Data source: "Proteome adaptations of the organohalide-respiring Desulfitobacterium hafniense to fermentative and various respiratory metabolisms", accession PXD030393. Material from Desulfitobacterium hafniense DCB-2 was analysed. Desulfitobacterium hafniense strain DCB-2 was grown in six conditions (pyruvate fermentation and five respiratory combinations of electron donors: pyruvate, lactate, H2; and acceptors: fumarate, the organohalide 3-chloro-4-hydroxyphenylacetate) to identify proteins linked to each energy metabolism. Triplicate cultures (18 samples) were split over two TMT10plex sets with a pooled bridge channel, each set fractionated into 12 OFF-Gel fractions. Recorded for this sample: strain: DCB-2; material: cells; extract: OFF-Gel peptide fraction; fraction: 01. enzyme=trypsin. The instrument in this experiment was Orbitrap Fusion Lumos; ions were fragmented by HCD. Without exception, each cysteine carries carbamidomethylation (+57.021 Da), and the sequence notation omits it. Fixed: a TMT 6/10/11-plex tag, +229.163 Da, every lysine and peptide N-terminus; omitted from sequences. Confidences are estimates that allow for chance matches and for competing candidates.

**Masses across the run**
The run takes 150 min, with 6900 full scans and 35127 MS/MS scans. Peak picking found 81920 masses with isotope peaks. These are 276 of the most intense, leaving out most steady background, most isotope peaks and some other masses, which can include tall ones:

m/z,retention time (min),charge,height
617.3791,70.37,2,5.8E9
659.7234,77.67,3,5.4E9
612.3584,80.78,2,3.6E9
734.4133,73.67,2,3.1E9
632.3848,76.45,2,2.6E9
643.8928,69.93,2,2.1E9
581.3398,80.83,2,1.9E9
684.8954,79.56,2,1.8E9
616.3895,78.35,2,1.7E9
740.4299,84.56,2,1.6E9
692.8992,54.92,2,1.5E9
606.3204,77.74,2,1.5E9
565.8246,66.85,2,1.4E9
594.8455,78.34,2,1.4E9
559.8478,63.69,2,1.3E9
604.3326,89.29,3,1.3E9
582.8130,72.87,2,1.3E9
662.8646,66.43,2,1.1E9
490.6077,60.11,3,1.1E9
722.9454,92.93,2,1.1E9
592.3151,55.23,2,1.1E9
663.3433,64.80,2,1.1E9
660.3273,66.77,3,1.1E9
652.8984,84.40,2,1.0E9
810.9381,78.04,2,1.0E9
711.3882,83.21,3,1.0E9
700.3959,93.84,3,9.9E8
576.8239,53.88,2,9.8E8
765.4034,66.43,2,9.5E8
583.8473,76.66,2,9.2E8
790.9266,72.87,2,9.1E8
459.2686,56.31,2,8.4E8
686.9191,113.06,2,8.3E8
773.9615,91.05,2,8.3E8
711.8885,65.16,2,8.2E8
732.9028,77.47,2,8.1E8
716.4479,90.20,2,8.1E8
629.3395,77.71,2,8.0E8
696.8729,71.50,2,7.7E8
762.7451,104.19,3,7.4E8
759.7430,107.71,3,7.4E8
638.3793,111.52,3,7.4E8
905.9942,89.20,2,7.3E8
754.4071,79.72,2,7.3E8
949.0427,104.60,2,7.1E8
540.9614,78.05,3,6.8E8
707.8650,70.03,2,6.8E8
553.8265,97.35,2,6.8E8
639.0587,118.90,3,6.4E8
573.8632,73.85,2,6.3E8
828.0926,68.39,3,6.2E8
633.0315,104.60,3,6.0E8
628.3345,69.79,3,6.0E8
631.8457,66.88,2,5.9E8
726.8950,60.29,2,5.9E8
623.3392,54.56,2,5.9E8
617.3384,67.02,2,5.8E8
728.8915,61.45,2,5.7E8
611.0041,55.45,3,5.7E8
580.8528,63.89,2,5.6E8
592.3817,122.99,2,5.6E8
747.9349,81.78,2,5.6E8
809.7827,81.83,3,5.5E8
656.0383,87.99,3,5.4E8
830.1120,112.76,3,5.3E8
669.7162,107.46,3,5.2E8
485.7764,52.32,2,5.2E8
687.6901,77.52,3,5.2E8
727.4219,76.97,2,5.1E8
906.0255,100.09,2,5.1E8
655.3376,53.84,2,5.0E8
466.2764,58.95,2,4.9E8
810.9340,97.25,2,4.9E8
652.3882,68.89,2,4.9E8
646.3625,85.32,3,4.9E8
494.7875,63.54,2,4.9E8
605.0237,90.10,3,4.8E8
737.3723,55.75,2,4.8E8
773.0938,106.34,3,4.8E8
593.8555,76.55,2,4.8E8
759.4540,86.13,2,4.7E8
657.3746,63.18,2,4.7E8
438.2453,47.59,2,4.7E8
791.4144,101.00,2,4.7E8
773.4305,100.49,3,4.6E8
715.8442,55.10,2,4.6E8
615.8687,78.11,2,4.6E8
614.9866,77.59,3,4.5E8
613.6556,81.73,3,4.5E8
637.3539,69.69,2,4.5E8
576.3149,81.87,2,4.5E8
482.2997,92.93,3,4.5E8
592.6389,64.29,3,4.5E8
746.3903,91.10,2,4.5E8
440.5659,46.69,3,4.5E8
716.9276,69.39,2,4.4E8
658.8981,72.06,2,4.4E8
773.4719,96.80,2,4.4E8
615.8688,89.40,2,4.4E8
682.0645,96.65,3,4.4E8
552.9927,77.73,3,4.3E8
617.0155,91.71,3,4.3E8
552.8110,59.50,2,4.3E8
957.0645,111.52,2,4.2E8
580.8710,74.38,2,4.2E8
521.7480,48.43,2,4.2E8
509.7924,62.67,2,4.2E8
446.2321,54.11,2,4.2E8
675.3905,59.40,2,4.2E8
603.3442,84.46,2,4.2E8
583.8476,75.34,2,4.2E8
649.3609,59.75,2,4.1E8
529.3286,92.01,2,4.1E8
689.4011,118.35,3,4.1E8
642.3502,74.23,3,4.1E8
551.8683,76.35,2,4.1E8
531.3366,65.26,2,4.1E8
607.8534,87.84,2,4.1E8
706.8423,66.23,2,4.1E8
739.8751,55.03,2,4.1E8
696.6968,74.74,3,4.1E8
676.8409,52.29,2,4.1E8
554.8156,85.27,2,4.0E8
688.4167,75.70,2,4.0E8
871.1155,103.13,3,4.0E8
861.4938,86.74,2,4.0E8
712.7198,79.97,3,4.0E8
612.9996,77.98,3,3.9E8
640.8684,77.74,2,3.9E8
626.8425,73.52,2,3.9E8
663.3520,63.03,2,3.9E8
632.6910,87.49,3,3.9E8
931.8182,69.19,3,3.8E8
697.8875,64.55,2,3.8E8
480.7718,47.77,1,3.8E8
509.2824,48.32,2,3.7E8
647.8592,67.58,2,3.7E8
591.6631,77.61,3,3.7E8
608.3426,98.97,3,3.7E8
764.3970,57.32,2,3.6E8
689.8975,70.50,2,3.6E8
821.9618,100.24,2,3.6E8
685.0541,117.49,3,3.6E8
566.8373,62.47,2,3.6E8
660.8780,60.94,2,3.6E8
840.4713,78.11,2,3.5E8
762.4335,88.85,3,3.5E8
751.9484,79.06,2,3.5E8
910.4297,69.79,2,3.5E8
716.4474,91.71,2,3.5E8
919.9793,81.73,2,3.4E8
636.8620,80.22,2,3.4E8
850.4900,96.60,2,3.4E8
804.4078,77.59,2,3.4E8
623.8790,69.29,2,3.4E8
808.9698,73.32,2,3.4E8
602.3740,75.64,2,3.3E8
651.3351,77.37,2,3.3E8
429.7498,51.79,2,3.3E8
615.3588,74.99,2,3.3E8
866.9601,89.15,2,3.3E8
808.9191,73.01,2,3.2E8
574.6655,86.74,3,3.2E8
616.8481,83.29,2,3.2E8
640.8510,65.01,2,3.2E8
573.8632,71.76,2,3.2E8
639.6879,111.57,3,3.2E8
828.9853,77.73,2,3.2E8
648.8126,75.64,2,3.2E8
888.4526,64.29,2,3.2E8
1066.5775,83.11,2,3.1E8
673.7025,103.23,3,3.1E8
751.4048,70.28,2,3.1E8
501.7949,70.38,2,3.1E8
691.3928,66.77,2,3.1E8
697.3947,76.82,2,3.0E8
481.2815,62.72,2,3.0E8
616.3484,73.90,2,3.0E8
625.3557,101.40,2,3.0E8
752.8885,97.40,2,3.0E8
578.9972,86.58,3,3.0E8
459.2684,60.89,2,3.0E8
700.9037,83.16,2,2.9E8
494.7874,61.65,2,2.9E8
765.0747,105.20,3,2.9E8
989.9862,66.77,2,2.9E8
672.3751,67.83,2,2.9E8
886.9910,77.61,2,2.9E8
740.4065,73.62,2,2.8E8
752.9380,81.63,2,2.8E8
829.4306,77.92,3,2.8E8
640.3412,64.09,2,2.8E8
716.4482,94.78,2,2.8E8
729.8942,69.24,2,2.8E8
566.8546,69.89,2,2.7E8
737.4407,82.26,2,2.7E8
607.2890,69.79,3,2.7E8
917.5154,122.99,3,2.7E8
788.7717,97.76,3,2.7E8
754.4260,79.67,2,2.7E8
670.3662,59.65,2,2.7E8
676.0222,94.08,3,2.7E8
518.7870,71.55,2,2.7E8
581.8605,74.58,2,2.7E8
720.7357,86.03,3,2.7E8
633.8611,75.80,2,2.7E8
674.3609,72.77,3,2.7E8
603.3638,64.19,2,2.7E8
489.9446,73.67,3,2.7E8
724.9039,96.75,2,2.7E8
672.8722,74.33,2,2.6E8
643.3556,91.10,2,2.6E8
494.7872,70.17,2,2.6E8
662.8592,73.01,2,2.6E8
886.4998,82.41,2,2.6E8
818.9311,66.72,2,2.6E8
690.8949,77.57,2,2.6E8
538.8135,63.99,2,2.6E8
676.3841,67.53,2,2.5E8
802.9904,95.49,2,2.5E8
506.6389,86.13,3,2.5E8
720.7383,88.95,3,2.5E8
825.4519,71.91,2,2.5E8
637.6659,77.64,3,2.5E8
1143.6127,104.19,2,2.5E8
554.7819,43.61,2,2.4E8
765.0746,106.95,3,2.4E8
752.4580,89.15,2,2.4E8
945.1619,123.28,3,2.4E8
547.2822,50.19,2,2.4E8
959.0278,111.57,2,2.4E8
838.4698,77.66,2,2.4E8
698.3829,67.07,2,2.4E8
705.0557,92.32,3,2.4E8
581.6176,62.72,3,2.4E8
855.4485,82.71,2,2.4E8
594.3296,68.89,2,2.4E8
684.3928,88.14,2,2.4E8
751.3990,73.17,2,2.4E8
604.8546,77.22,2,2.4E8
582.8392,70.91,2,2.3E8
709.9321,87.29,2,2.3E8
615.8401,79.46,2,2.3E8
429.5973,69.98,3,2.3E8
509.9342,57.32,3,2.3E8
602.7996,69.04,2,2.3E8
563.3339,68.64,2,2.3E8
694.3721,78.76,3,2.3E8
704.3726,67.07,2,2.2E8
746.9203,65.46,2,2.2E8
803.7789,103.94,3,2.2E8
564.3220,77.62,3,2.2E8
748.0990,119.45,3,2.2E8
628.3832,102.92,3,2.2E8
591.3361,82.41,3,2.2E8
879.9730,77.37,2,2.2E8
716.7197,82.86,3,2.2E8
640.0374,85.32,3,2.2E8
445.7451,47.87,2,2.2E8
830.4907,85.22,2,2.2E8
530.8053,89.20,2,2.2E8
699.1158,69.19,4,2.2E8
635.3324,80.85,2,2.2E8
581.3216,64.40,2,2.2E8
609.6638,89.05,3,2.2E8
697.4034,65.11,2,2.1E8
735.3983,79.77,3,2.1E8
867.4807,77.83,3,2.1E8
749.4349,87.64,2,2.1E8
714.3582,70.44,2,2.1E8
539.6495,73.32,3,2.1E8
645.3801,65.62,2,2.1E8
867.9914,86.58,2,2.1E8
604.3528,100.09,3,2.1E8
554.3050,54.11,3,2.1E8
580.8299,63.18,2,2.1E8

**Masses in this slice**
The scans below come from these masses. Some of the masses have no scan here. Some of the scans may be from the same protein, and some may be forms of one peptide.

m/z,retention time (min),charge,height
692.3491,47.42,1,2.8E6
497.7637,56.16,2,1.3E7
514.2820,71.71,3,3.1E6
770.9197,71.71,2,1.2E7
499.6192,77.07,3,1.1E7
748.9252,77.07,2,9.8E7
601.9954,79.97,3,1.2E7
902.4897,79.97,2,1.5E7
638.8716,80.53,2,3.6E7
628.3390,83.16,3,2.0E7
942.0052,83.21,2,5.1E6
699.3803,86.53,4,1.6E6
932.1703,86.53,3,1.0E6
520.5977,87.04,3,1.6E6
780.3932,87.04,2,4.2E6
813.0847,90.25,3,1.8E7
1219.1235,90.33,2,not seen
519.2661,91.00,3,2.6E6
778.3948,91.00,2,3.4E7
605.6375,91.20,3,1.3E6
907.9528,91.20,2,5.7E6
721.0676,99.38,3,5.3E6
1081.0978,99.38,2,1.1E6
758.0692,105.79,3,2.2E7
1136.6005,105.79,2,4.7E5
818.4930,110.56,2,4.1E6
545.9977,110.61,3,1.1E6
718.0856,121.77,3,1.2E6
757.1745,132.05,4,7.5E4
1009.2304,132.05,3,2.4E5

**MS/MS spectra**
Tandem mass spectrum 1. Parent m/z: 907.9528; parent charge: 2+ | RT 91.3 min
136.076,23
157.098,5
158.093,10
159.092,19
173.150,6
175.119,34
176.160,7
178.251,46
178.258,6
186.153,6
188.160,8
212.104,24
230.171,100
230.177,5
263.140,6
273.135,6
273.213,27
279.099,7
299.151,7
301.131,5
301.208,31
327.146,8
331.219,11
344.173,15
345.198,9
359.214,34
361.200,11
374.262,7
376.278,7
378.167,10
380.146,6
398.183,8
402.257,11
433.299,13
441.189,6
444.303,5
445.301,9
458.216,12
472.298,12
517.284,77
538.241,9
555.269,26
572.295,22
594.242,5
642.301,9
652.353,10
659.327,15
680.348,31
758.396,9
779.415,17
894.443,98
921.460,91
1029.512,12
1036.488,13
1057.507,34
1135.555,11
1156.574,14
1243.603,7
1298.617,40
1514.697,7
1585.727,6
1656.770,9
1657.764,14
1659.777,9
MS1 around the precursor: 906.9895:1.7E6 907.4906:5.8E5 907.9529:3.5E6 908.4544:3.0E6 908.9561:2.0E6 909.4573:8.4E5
Candidate: ATDYVDYVSPNWR
Estimated probability: 0.99
Ion assignments:
175.119 y1
361.200 y2
572.295 y4
659.327 y5
758.396 y6
921.460 y7
1036.488 y8
1135.555 y9
1298.617 y10
1514.697 y12
301.208 b1
402.257 b2
517.284 b3
680.348 b4
779.415 b5
894.443 b6
1057.507 b7
1156.574 b8
1243.603 b9
158.093 y1-17
344.173 y2-17
458.216 y3-17
555.269 y4-17
642.301 y5-17
273.213 a1
374.262 a2
652.353 a4
1029.512 a7
212.104 PN internal
263.140 YV internal
273.135 NW-28 internal
279.099 DY internal
301.131 NW internal
378.167 DYV internal
380.146 TDY internal
398.183 PNW internal
136.076 imm. Y
159.092 imm. W
230.171 tag ion

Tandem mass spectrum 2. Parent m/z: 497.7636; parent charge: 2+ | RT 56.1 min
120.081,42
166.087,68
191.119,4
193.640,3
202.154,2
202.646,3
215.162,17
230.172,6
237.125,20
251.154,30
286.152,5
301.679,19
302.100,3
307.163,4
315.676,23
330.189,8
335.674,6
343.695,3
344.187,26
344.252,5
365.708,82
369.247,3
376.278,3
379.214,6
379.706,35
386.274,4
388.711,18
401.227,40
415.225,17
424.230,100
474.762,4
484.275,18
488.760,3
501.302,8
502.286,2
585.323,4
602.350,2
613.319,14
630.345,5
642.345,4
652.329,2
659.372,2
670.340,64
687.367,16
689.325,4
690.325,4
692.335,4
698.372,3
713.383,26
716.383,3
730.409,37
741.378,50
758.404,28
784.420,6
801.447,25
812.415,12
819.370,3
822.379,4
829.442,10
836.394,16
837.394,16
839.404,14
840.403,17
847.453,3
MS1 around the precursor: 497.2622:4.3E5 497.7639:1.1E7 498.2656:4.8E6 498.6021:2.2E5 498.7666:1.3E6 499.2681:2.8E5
Candidate: RDEGAAF
Estimated probability: 0.99
Ion assignments:
166.087 y1
237.125 y2
386.274 b1
501.302 b2
630.345 b3
687.367 b4
344.187 b4^2+
758.404 b5
379.706 b5^2+
829.442 b6
415.225 b6^2+
484.275 b2-17
613.319 b3-17
670.340 b4-17
335.674 b4-17^2+
741.378 b5-17
812.415 b6-17
602.350 a3
659.372 a4
730.409 a5
801.447 a6
488.760 p-18^2+
302.100 DEG internal
120.081 imm. F
230.172 tag ion

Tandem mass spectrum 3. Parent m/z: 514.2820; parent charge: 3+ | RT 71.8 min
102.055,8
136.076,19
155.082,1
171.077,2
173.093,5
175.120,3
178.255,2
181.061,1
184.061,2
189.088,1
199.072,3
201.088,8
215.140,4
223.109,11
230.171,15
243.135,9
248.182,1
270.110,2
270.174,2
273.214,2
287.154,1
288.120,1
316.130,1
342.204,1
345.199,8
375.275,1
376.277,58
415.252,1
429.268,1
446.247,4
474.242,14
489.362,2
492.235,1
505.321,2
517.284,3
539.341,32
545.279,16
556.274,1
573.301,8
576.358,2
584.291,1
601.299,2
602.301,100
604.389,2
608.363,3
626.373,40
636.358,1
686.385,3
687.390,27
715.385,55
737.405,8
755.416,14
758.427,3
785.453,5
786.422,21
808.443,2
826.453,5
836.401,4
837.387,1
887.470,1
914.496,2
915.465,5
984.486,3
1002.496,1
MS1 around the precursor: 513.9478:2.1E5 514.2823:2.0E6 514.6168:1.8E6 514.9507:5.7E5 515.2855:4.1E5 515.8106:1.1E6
Candidate: DEAGLAESYK
Estimated probability: 0.99
Ion assignments:
376.277 y1
539.341 y2
270.174 y2^2+
626.373 y3
755.416 y4
826.453 y5
345.199 b1
474.242 b2
545.279 b3
602.301 b4
715.385 b5
786.422 b6
915.465 b7
1002.496 b8
608.363 y3-18
737.405 y4-18
808.443 y5-18
584.291 b4-18
984.486 b8-18
446.247 a2
517.284 a3
687.390 a5
758.427 a6
887.470 a7
173.093 EA-28 internal
201.088 EA internal
270.110 AES-18 internal
288.120 AES internal
102.055 imm. E
136.076 imm. Y
230.171 tag ion

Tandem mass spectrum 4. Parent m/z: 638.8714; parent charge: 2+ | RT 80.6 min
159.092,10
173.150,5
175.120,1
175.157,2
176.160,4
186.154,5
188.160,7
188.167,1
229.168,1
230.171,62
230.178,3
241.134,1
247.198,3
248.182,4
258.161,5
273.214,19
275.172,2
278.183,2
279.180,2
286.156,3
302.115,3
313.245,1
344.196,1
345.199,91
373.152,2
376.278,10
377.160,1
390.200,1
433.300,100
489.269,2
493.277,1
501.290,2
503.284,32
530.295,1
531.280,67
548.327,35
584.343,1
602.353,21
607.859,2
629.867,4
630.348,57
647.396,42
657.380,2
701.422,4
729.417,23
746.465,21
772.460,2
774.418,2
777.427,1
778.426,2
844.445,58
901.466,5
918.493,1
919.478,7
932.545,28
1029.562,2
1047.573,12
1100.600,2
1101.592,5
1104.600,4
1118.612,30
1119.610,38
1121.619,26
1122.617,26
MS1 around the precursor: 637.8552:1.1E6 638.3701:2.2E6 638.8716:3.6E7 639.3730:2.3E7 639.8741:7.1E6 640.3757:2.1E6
Candidate: DWVVDGK
Estimated probability: 0.99
Ion assignments:
376.278 y1
433.300 y2
548.327 y3
647.396 y4
746.465 y5
932.545 y6
345.199 b1
531.280 b2
630.348 b3
729.417 b4
844.445 b5
901.466 b6
503.284 a2
602.353 a3
701.422 a4
629.867 p-18^2+
258.161 WV-28 internal
286.156 WV internal
159.092 imm. W
230.171 tag ion

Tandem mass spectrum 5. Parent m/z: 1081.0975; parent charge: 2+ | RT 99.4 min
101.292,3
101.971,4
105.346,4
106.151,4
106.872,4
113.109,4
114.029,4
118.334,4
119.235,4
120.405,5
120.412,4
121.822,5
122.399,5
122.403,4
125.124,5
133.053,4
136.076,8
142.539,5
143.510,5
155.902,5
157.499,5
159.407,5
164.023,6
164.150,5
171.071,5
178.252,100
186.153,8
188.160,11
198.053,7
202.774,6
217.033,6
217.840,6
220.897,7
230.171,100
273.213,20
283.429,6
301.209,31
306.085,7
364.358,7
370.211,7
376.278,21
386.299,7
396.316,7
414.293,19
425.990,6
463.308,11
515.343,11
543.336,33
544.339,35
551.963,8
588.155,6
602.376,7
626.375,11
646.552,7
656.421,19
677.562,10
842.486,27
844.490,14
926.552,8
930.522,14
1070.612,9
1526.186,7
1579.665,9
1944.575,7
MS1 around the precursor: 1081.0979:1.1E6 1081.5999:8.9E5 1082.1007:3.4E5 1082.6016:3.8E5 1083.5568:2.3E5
Candidate: ALELADSYGATITYSK
Estimated probability: 0.99
Ion assignments:
376.278 y1
463.308 y2
626.375 y3
301.209 b1
414.293 b2
543.336 b3
656.421 b4
842.486 b6
273.213 a1
386.299 a2
515.343 a3
136.076 imm. Y
230.171 tag ion

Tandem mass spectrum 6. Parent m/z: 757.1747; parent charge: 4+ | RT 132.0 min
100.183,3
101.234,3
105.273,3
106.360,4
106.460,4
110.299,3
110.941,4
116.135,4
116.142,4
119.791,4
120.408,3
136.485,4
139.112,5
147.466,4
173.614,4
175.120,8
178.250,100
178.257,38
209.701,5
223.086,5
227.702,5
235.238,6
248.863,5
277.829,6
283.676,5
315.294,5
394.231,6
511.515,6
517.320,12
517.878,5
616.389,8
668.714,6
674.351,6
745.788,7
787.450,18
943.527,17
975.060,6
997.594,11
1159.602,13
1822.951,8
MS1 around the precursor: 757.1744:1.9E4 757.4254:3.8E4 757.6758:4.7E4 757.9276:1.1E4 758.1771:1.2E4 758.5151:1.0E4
Candidate: SSLVNGPLLLTETAQLSEGVLEEIQR
Estimated probability: 0.90
Ion assignments:
175.120 y1
674.351 y5
943.527 y8
1159.602 y10
517.320 b3
616.389 b4
787.450 b6
997.594 b8

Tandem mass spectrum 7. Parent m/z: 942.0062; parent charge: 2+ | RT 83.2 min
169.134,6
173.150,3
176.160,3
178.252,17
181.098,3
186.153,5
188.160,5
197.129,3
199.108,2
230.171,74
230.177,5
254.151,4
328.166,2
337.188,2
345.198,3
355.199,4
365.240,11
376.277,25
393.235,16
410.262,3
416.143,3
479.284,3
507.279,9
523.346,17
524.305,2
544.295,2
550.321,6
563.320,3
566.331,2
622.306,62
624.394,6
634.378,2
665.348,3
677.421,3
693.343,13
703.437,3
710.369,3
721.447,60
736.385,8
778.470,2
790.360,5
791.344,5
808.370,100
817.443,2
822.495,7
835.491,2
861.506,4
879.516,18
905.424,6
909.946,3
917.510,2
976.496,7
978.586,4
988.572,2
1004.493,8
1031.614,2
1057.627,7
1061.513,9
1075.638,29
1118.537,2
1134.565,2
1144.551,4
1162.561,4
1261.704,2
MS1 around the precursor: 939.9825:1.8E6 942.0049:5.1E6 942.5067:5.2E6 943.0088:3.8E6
Candidate: YNDADPVGTPTFK
Estimated probability: 0.99
Ion assignments:
376.277 y1
523.346 y2
624.394 y3
721.447 y4
822.495 y5
879.516 y6
978.586 y7
1075.638 y8
1261.704 y10
393.235 b1
507.279 b2
622.306 b3
693.343 b4
808.370 b5
905.424 b6
1004.493 b7
1061.513 b8
1162.561 b9
703.437 y4-18
861.506 y6-18
1057.627 y8-18
790.360 b5-18
791.344 b5-17
1144.551 b9-18
365.240 a1
479.284 a2
665.348 a4
976.496 a7
1134.565 a9
169.134 PV-28 internal
181.098 TP-18 internal
197.129 PV internal
199.108 TP internal
254.151 PVG internal
355.199 PVGT internal
416.143 NDAD internal
230.171 tag ion

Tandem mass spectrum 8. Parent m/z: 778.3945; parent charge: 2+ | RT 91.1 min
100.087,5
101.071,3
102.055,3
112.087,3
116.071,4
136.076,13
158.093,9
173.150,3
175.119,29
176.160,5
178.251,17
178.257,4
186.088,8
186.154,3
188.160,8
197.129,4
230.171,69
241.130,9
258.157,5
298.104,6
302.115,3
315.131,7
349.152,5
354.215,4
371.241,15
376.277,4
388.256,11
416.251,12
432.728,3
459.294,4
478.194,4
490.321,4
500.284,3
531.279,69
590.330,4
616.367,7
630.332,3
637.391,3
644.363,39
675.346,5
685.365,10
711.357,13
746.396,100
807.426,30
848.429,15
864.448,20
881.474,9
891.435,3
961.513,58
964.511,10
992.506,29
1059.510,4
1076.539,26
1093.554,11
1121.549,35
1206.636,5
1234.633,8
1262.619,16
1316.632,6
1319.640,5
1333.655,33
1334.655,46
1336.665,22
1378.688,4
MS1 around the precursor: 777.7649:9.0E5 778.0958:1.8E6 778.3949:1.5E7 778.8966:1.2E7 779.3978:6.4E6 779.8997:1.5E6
Candidate: WDLYGQELM(+15.99)R
Estimated probability: 0.99
Ion assignments:
175.119 y1
416.251 b1
531.279 b2
644.363 b3
807.426 b4
864.448 b5
992.506 b6
1121.549 b7
1234.633 b8
158.093 y1-17
258.157 y2-64
371.241 y3-64
500.284 y4-64
685.365 y6-64
848.429 y7-64
961.513 y8-64
1076.539 y9-64
388.256 a1
616.367 a3
964.511 a6
1093.554 a7
1206.636 a8
746.396 p-64^2+
315.131 GQE internal
349.152 YGQ internal
478.194 YGQE internal
101.071 imm. Q
102.055 imm. E
112.087 imm. R-17
136.076 imm. Y
230.171 tag ion

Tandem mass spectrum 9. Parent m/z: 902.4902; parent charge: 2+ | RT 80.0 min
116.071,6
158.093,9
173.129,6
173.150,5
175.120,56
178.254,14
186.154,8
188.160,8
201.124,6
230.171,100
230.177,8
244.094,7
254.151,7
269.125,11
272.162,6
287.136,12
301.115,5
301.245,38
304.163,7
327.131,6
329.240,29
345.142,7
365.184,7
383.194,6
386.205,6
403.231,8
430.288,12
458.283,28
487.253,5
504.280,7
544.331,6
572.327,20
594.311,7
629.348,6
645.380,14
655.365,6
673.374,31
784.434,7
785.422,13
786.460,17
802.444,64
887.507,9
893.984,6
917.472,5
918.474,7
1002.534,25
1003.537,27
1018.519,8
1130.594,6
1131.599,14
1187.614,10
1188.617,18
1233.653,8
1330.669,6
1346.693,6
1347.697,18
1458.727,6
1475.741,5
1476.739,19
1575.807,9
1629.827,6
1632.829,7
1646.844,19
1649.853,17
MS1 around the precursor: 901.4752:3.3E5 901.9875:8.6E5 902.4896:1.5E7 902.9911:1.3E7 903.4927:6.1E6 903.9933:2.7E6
Candidate: VENTLTDQGLTVER
Estimated probability: 0.99
Ion assignments:
175.120 y1
304.163 y2
403.231 y3
504.280 y4
802.444 y7
917.472 y8
1018.519 y9
1131.599 y10
1346.693 y12
1475.741 y13
329.240 b1
458.283 b2
572.327 b3
673.374 b4
786.460 b5
887.507 b6
1002.534 b7
1130.594 b8
1187.614 b9
158.093 y1-17
287.136 y2-17
386.205 y3-17
487.253 y4-17
784.434 y7-18
785.422 y7-17
655.365 b4-18
301.245 a1
430.288 a2
544.331 a3
645.380 a4
893.984 p-17^2+
173.129 TV-28 internal
201.124 TV internal
244.094 EN internal
254.151 GLT-18 internal
272.162 GLT internal
301.115 DQG internal
327.131 ENT-18 internal
345.142 ENT internal
230.171 tag ion
1003.537 b7 isotope

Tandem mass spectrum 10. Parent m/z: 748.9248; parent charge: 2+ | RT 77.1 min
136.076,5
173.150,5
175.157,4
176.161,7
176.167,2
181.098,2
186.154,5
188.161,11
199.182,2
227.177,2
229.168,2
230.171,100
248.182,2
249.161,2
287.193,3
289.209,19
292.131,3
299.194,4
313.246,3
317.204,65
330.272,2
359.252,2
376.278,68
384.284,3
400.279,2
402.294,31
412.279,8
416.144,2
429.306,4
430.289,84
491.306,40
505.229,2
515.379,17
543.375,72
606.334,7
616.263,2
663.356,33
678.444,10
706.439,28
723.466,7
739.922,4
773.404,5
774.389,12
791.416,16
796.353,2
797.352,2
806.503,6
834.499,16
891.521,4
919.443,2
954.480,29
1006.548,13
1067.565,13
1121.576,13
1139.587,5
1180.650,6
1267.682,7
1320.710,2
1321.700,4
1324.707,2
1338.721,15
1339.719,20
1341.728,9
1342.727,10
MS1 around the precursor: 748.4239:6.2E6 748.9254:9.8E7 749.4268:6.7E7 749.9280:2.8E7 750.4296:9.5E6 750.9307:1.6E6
Candidate: SLLYQGDDK
Estimated probability: 0.99
Ion assignments:
376.278 y1
491.306 y2
606.334 y3
663.356 y4
791.416 y5
954.480 y6
1067.565 y7
1180.650 y8
317.204 b1
430.289 b2
543.375 b3
706.439 b4
834.499 b5
891.521 b6
1006.548 b7
1121.576 b8
359.252 y1-17
773.404 y5-18
774.389 y5-17
412.279 b2-18
289.209 a1
402.294 a2
515.379 a3
678.444 a4
806.503 a5
739.922 p-18^2+
199.182 LL-28 internal
227.177 LL internal
292.131 YQ internal
416.144 QGDD internal
136.076 imm. Y
230.171 tag ion

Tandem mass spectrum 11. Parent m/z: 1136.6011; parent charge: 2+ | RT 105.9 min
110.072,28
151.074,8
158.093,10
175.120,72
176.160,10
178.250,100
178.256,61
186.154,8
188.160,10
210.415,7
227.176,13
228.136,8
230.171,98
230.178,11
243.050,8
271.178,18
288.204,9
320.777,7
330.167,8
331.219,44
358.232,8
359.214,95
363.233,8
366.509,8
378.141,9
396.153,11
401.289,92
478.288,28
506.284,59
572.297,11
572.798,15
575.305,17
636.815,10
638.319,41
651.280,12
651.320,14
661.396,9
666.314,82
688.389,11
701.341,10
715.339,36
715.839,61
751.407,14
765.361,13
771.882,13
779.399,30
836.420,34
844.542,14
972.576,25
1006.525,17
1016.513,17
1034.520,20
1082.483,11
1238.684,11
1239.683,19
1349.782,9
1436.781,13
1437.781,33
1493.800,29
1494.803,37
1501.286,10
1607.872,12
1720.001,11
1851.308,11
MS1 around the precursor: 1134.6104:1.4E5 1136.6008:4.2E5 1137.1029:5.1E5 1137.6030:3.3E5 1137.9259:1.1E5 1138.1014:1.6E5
Candidate: EFCLGPTHEEIITDLIR
Estimated probability: 0.99
Ion assignments:
175.120 y1
288.204 y2
401.289 y3
972.576 y8
1238.684 y10
1436.781 y12
1493.800 y13
359.214 b1
506.284 b2
666.314 b3
779.399 b4
836.420 b5
1034.520 b7
715.339 b10^2+
771.882 b11^2+
158.093 y1-17
271.178 y2-17
1016.513 b7-18
331.219 a1
478.288 a2
638.319 a3
751.407 a4
1006.525 a7
227.176 II internal
330.167 ITD internal
378.141 HEE-18 internal
396.153 HEE internal
110.072 imm. H
230.171 tag ion
715.839 b10^2+ isotope
1494.803 y13 isotope

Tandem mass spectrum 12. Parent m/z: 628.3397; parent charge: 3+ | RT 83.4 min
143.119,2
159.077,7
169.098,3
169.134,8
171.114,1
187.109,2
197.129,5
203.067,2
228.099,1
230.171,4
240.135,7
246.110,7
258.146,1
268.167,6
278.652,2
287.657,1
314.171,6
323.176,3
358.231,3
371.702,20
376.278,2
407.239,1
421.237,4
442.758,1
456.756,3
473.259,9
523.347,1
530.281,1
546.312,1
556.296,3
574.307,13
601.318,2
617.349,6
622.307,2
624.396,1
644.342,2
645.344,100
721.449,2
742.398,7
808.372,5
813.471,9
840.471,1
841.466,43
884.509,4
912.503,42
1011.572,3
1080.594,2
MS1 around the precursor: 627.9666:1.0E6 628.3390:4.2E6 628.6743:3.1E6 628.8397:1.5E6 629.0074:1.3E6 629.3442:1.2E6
The same neutral mass as scan 7, at another charge and at about the same time. Shared peaks include scan 7's b3, b5, y1, y2, y3 and y4.
Candidate: YNDADPVGTPTFK
Estimated probability: 0.90
Ion assignments:
376.278 y1
523.347 y2
624.396 y3
721.449 y4
421.237 y10^3+
622.307 b3
808.372 b5
230.171 tag ion

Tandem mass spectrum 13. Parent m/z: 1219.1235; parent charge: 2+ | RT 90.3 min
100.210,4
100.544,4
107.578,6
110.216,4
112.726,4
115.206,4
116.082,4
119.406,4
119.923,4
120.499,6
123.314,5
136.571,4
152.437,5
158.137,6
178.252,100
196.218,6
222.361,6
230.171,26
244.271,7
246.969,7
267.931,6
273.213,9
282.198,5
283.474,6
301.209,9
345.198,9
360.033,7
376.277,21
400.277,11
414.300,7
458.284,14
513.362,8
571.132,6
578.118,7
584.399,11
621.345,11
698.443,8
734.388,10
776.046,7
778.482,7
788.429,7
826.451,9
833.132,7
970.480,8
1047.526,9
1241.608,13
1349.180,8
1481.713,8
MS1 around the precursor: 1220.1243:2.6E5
Compared with scan 3, the neutral mass is about 896.41 Da heavier. Shared peaks include that scan's b1, y1 and y5.
Candidate: DLYSFDRDEAGLAESYK
Estimated probability: 0.90
Ion assignments:
376.277 y1
826.451 y5
734.388 y11^2+
345.198 b1
458.284 b2
621.345 b3
970.480 b6
1241.608 b8
230.171 tag ion

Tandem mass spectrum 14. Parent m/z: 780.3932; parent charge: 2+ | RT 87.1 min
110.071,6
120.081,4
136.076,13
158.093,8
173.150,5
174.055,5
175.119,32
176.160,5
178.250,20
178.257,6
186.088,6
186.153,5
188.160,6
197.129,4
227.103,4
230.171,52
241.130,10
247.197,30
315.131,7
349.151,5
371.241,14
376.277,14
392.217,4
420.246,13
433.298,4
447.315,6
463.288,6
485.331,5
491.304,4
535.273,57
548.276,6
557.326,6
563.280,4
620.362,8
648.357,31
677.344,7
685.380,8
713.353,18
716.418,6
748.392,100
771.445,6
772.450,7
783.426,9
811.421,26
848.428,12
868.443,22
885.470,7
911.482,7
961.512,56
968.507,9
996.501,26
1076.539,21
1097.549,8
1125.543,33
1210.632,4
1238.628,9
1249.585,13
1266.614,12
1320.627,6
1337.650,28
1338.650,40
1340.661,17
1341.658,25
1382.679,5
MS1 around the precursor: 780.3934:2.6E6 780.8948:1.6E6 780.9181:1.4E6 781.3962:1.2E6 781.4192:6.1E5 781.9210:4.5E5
Compared with scan 8, the neutral mass is about 4.00 Da heavier. Shared peaks include that scan's y1. Moved by the same mass: that scan's b1 to 420.246, b2 to 535.273, b3 to 648.357, b4 to 811.421, b5 to 868.443.
Candidate: W(+3.99)DLYGQELM(+15.99)R
Estimated probability: 0.90
Ion assignments:
175.119 y1
420.246 b1
535.273 b2
648.357 b3
811.421 b4
868.443 b5
996.501 b6
1125.543 b7
1238.628 b8
158.093 y1-17
371.241 y3-64
848.428 y7-64
961.512 y8-64
1076.539 y9-64
620.362 a3
783.426 a4
968.507 a6
1097.549 a7
1210.632 a8
748.392 p-64^2+
315.131 GQE internal
349.151 YGQ internal
136.076 imm. Y
230.171 tag ion

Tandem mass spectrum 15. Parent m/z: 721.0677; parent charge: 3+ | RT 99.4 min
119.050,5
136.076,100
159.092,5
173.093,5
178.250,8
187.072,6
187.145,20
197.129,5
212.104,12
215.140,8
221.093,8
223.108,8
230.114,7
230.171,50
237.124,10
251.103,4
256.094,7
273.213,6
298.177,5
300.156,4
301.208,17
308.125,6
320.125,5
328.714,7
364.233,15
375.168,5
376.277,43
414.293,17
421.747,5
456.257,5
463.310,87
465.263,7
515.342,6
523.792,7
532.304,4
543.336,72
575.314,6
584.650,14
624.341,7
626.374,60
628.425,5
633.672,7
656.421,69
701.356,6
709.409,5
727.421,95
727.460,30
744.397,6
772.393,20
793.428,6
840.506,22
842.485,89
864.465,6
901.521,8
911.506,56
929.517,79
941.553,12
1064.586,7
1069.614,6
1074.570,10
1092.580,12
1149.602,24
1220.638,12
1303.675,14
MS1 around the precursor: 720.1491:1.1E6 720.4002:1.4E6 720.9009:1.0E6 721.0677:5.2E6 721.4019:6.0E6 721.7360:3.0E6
Same neutral mass as scan 5, in a different charge state and at about the same time. Recurring here: scan 5's b1, b2, b3, b4, b6, y1, y2 and y3.
Candidate: ALELADSYGATITYSK
Estimated probability: 0.99
Ion assignments:
376.277 y1
463.310 y2
626.374 y3
727.421 y4
840.506 y5
941.553 y6
1069.614 y8
301.208 b1
414.293 b2
543.336 b3
656.421 b4
727.460 b5
842.485 b6
929.517 b7
1092.580 b8
1149.602 b9
1220.638 b10
709.409 y4-18
911.506 b7-18
1074.570 b8-18
1303.675 b11-18
273.213 a1
515.342 a3
628.425 a4
901.521 a7
1064.586 a8
173.093 AT internal
187.072 AD internal
187.145 TI-28 internal
197.129 TI-18 internal
212.104 GAT-18 internal
215.140 TI internal
221.093 YG internal
223.108 SY-28 internal
230.114 GAT internal
251.103 SY internal
300.156 LAD internal
308.125 SYG internal
136.076 imm. Y
230.171 tag ion

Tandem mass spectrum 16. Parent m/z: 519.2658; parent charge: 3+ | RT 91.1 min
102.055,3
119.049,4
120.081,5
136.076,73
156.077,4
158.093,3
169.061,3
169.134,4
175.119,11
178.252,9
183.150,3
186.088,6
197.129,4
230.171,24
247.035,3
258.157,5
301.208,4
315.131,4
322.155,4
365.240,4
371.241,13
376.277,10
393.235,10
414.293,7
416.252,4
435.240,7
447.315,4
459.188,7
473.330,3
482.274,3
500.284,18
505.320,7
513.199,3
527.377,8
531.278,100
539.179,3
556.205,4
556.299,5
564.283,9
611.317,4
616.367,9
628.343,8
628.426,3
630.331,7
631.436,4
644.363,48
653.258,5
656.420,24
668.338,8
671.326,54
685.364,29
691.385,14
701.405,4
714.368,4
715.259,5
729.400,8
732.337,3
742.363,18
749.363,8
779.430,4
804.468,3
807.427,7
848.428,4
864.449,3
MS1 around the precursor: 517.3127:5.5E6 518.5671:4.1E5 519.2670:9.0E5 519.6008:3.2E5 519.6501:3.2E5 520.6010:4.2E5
Same neutral mass as scan 8, in a different charge state and at about the same time. The peaks in common include that scan's b1, b2, b3, b4, b5 and y1.
Candidate: WDLYGQELM(+15.99)R
Estimated probability: 0.99
Ion assignments:
175.119 y1
322.155 y2
435.240 y3
564.283 y4
749.363 y6
416.252 b1
531.278 b2
644.363 b3
807.427 b4
864.449 b5
158.093 y1-17
258.157 y2-64
371.241 y3-64
500.284 y4-64
628.343 y5-64
685.364 y6-64
732.337 y6-17
848.428 y7-64
616.367 a3
779.430 a4
186.088 GQ internal
315.131 GQE internal
102.055 imm. E
136.076 imm. Y
230.171 tag ion

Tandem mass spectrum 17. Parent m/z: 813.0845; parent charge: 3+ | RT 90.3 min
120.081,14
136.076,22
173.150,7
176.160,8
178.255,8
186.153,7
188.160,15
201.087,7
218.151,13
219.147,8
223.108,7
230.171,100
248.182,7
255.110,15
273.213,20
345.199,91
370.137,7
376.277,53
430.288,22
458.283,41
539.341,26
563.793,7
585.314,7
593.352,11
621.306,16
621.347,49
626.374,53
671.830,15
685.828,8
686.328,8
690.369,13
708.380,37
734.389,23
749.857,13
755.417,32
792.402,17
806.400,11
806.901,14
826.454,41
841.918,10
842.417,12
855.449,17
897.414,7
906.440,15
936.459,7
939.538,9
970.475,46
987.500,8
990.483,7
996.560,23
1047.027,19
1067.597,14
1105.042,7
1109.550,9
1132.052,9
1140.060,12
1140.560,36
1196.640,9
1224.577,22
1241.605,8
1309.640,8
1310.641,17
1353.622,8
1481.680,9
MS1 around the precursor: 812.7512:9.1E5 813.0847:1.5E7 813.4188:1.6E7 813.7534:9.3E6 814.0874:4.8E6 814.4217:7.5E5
The same neutral mass as scan 13, in a different charge state and at about the same time. Recurring here: that scan's b1, b2, b3, b6, b8, y1, y5 and y11^2+.
Candidate: DLYSFDRDEAGLAESYK
Estimated probability: 0.99
Ion assignments:
376.277 y1
539.341 y2
626.374 y3
755.417 y4
826.454 y5
939.538 y6
996.560 y7
1067.597 y8
1196.640 y9
734.389 y11^2+
990.483 y15^2+
1047.027 y16^2+
345.199 b1
458.283 b2
621.347 b3
708.380 b4
855.449 b5
970.475 b6
563.793 b7^2+
1241.605 b8
621.306 b8^2+
685.828 b9^2+
749.857 b11^2+
806.400 b12^2+
841.918 b13^2+
906.440 b14^2+
690.369 b4-18
1109.550 b7-17
1224.577 b8-17
1353.622 b9-17
1481.680 b11-17
430.288 a2
593.352 a3
201.087 EA internal
120.081 imm. F
136.076 imm. Y
230.171 tag ion
686.328 b9^2+ isotope
806.901 b12^2+ isotope
842.417 b13^2+ isotope

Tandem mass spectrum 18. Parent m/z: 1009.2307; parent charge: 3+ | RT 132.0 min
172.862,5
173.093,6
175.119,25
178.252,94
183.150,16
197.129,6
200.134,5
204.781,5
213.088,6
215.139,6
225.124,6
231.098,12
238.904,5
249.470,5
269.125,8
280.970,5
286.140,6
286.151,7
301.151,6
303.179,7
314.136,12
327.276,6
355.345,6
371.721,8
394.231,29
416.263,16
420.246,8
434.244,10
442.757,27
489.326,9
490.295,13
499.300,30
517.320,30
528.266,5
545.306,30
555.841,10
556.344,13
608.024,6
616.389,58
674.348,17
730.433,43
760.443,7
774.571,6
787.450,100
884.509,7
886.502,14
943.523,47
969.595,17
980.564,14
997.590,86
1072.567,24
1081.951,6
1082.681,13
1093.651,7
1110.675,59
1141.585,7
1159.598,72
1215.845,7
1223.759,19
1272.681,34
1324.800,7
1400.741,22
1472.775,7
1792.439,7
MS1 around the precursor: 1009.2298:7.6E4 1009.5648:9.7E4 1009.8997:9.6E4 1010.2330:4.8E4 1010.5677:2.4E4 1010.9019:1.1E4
The same neutral mass as scan 6, at another charge and at about the same time. The peaks in common include scan 6's b3, b4, b6, b8, y1, y5, y8 and y10.
Candidate: SSLVNGPLLLTETAQLSEGVLEEIQR
Estimated probability: 0.99
Ion assignments:
175.119 y1
303.179 y2
416.263 y3
545.306 y4
674.348 y5
886.502 y7
943.523 y8
1072.567 y9
1159.598 y10
1272.681 y11
1400.741 y12
517.320 b3
616.389 b4
730.433 b5
787.450 b6
884.509 b7
997.590 b8
1110.675 b9
1223.759 b10
1324.800 b11
286.151 y2-17
1141.585 y10-18
980.564 b8-17
1093.651 b9-17
489.326 a3
969.595 a8
1082.681 a9
173.093 TA internal
197.129 LT-18 internal
213.088 TE-18 internal
215.139 LT internal
231.098 TE internal
269.125 NGP internal
286.140 EGV internal
301.151 TAQ internal

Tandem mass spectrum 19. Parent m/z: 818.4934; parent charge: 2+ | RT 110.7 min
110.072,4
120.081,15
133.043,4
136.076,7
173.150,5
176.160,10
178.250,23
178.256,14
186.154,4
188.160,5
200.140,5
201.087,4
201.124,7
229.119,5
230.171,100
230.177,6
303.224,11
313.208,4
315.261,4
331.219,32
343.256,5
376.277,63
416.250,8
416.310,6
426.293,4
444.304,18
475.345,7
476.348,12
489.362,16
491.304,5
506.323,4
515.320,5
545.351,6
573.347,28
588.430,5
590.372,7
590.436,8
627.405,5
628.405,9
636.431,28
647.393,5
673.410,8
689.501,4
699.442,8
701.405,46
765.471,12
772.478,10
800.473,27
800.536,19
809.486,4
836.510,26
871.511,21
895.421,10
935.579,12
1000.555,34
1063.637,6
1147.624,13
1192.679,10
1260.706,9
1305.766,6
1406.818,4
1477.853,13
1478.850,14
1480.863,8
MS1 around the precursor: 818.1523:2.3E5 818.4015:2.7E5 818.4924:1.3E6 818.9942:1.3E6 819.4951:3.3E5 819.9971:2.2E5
Candidate: TIEQVAEFLK
Estimated probability: 0.99
Ion assignments:
376.277 y1
489.362 y2
636.431 y3
765.471 y4
836.510 y5
935.579 y6
1063.637 y7
1192.679 y8
1305.766 y9
331.219 b1
444.304 b2
573.347 b3
701.405 b4
800.473 b5
871.511 b6
1000.555 b7
1147.624 b8
1260.706 b9
426.293 b2-18
303.224 a1
416.310 a2
545.351 a3
673.410 a4
772.478 a5
809.486 p-18^2+
201.087 AE internal
120.081 imm. F
230.171 tag ion

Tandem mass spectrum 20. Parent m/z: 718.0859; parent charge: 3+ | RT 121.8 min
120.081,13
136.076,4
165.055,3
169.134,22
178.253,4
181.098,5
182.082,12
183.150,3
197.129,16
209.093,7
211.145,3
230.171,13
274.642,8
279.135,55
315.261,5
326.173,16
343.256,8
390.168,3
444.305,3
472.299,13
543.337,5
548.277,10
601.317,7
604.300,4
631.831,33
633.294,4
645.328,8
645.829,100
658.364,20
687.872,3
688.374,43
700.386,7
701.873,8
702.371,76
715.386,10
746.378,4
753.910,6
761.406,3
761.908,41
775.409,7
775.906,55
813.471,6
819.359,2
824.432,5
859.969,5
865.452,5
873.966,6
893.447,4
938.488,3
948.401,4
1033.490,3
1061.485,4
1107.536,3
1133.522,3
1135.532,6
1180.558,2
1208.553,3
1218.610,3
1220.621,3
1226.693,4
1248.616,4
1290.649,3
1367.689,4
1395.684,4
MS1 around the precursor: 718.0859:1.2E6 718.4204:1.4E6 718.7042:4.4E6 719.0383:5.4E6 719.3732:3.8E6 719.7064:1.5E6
Candidate: unidentified

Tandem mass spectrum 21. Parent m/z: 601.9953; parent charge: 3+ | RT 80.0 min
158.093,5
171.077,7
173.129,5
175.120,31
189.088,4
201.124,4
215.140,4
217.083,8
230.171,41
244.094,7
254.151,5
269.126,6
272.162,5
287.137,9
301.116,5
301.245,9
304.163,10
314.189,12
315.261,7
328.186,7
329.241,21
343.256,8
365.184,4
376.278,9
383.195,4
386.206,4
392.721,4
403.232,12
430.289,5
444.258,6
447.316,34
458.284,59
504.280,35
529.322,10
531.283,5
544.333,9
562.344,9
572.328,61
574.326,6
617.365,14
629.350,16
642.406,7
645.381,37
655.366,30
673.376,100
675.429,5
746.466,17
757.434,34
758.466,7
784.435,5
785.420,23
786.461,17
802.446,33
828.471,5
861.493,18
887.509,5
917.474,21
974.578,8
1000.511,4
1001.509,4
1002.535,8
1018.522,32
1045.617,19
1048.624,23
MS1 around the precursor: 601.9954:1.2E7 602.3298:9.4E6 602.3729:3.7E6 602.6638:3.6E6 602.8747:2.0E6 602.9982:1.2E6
The same neutral mass as scan 9, at another charge and at about the same time. Shared peaks include scan 9's b7, y1, y2, y3, y4, y7, y8 and y9.
Candidate: VENTLTDQGLTVER
Estimated probability: 0.99
Ion assignments:
175.120 y1
304.163 y2
403.232 y3
504.280 y4
617.365 y5
802.446 y7
917.474 y8
1018.522 y9
329.241 b1
458.284 b2
572.328 b3
673.376 b4
786.461 b5
887.509 b6
1002.535 b7
158.093 y1-17
287.137 y2-17
386.206 y3-17
784.435 y7-18
785.420 y7-17
392.721 y7-18^2+
1000.511 y9-18
655.366 b4-18
301.245 a1
430.289 a2
544.333 a3
645.381 a4
758.466 a5
173.129 TV-28 internal
189.088 TD-28 internal
201.124 TV internal
215.140 TL internal
217.083 TD internal
244.094 EN internal
254.151 GLT-18 internal
272.162 GLT internal
301.116 DQG internal
230.171 tag ion
1001.509 y9-18 isotope
Likely co-fragmented peptide: IDALDAK (2+), giving y1 376.278, y2 447.316, b3 529.322, y3 562.344, b4 642.406, y4 675.429, y5 746.466, b5 757.434, b6 828.471, y6 861.493

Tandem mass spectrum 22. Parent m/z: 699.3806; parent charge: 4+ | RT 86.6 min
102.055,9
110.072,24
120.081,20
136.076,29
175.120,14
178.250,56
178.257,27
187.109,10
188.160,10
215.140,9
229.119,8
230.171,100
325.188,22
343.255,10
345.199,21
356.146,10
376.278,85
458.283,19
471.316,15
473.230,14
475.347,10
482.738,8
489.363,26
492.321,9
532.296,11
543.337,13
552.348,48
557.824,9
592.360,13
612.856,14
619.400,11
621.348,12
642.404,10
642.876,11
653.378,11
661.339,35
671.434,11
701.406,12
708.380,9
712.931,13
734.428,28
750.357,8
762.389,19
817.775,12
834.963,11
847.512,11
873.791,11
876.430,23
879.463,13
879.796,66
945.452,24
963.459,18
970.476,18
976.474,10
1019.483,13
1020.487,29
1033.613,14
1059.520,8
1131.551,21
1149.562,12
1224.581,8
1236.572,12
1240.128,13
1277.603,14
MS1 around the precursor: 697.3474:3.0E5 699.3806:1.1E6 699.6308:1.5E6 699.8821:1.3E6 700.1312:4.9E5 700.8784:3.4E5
Against scan 13, this peptide measures about 357.26 Da heavier. Recurring here: that scan's b1, b2, b3, b6 and y1.
Candidate: DLYSFDRDEAGLAESYKK
Estimated probability: 0.99
Ion assignments:
376.278 y1
492.321 y4^2+
592.360 y6^2+
712.931 y9^2+
834.963 y11^2+
345.199 b1
458.283 b2
621.348 b3
708.380 b4
970.476 b6
1224.581 b8-17
102.055 imm. E
120.081 imm. F
136.076 imm. Y
230.171 tag ion

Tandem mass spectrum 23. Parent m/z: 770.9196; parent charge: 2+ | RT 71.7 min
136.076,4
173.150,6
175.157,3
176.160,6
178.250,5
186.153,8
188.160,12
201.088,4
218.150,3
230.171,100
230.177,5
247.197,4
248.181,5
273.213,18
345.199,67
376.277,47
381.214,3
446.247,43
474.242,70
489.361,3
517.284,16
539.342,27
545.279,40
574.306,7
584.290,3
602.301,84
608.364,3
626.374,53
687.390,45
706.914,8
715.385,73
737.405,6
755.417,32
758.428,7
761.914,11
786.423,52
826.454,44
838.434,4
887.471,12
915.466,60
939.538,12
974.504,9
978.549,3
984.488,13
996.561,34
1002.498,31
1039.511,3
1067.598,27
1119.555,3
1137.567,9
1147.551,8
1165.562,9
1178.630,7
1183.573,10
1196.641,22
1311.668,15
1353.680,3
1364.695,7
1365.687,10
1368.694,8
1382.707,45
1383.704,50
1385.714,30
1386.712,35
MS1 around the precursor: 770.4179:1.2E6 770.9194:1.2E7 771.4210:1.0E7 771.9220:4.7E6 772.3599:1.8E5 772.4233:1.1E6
Same neutral mass as scan 3, at another charge and at about the same time. Shared peaks include scan 3's b6, b7, b8, y1, y2, y3, y4 and y5.
Candidate: DEAGLAESYK
Estimated probability: 0.99
Ion assignments:
376.277 y1
539.342 y2
626.374 y3
755.417 y4
826.454 y5
939.538 y6
996.561 y7
1067.598 y8
1196.641 y9
345.199 b1
474.242 b2
545.279 b3
602.301 b4
715.385 b5
786.423 b6
915.466 b7
1002.498 b8
1165.562 b9
608.364 y3-18
737.405 y4-18
978.549 y7-18
1178.630 y9-18
584.290 b4-18
984.488 b8-18
1147.551 b9-18
446.247 a2
517.284 a3
574.306 a4
687.390 a5
758.428 a6
887.471 a7
974.504 a8
1137.567 a9
761.914 p-18^2+
201.088 EA internal
136.076 imm. Y
230.171 tag ion

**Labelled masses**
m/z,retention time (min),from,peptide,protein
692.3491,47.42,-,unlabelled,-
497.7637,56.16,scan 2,RDEGAAF,Glycoside hydrolase family 18 (B8FWJ2)
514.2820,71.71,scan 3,DEAGLAESYK,proS
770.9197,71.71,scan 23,DEAGLAESYK,proS
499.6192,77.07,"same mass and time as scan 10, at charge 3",SLLYQGDDK,proS
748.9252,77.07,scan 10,SLLYQGDDK,proS
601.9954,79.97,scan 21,VENTLTDQGLTVER,Glycoside hydrolase family 18 (B8FWJ2)
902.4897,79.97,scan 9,VENTLTDQGLTVER,Glycoside hydrolase family 18 (B8FWJ2)
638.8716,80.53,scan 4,DWVVDGK,Glycoside hydrolase family 18 (B8FWJ2)
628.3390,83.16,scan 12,YNDADPVGTPTFK,Glycoside hydrolase family 18 (B8FWJ2)
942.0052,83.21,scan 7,YNDADPVGTPTFK,Glycoside hydrolase family 18 (B8FWJ2)
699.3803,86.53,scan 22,DLYSFDRDEAGLAESYKK,proS
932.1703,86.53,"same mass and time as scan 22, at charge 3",DLYSFDRDEAGLAESYKK,proS
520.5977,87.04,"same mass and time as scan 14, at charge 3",W(+3.99)DLYGQELM(+15.99)R,proS
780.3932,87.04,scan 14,W(+3.99)DLYGQELM(+15.99)R,proS
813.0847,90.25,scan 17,DLYSFDRDEAGLAESYK,proS
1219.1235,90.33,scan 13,DLYSFDRDEAGLAESYK,proS
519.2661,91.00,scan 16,WDLYGQELM(+15.99)R,proS
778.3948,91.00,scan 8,WDLYGQELM(+15.99)R,proS
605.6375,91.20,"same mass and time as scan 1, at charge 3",ATDYVDYVSPNWR,Glycoside hydrolase family 18 (B8FWJ2)
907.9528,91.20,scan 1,ATDYVDYVSPNWR,Glycoside hydrolase family 18 (B8FWJ2)
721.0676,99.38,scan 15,ALELADSYGATITYSK,Glycoside hydrolase family 18 (B8FWJ2)
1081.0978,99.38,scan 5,ALELADSYGATITYSK,Glycoside hydrolase family 18 (B8FWJ2)
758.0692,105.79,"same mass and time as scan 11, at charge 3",EFCLGPTHEEIITDLIR,proS
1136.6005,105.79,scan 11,EFCLGPTHEEIITDLIR,proS
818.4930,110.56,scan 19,TIEQVAEFLK,proS
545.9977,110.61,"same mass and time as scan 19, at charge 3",TIEQVAEFLK,proS
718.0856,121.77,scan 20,unlabelled,-
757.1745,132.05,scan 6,SSLVNGPLLLTETAQLSEGVLEEIQR,Glycoside hydrolase family 18 (B8FWJ2)
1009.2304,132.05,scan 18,SSLVNGPLLLTETAQLSEGVLEEIQR,Glycoside hydrolase family 18 (B8FWJ2)

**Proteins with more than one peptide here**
- Scans 1, 2, 4, 5, 6, 7, 9, 12, 15, 18 and 21: 7 peptides of Glycoside hydrolase family 18 (Dhaf_4489, B8FWJ2). These scans cover residues 87-112, 131-144, 312-318, 369-381, 577-583 and 601-629 of its 688 residues.
- Scans 3, 8, 10, 11, 13, 14, 16, 17, 19, 22 and 23: 7 peptides of Proline--tRNA ligase (proS, B8FR28). These scans cover residues 86-95, 103-119, 159-176, 263-272 and 281-289 of its 575 residues.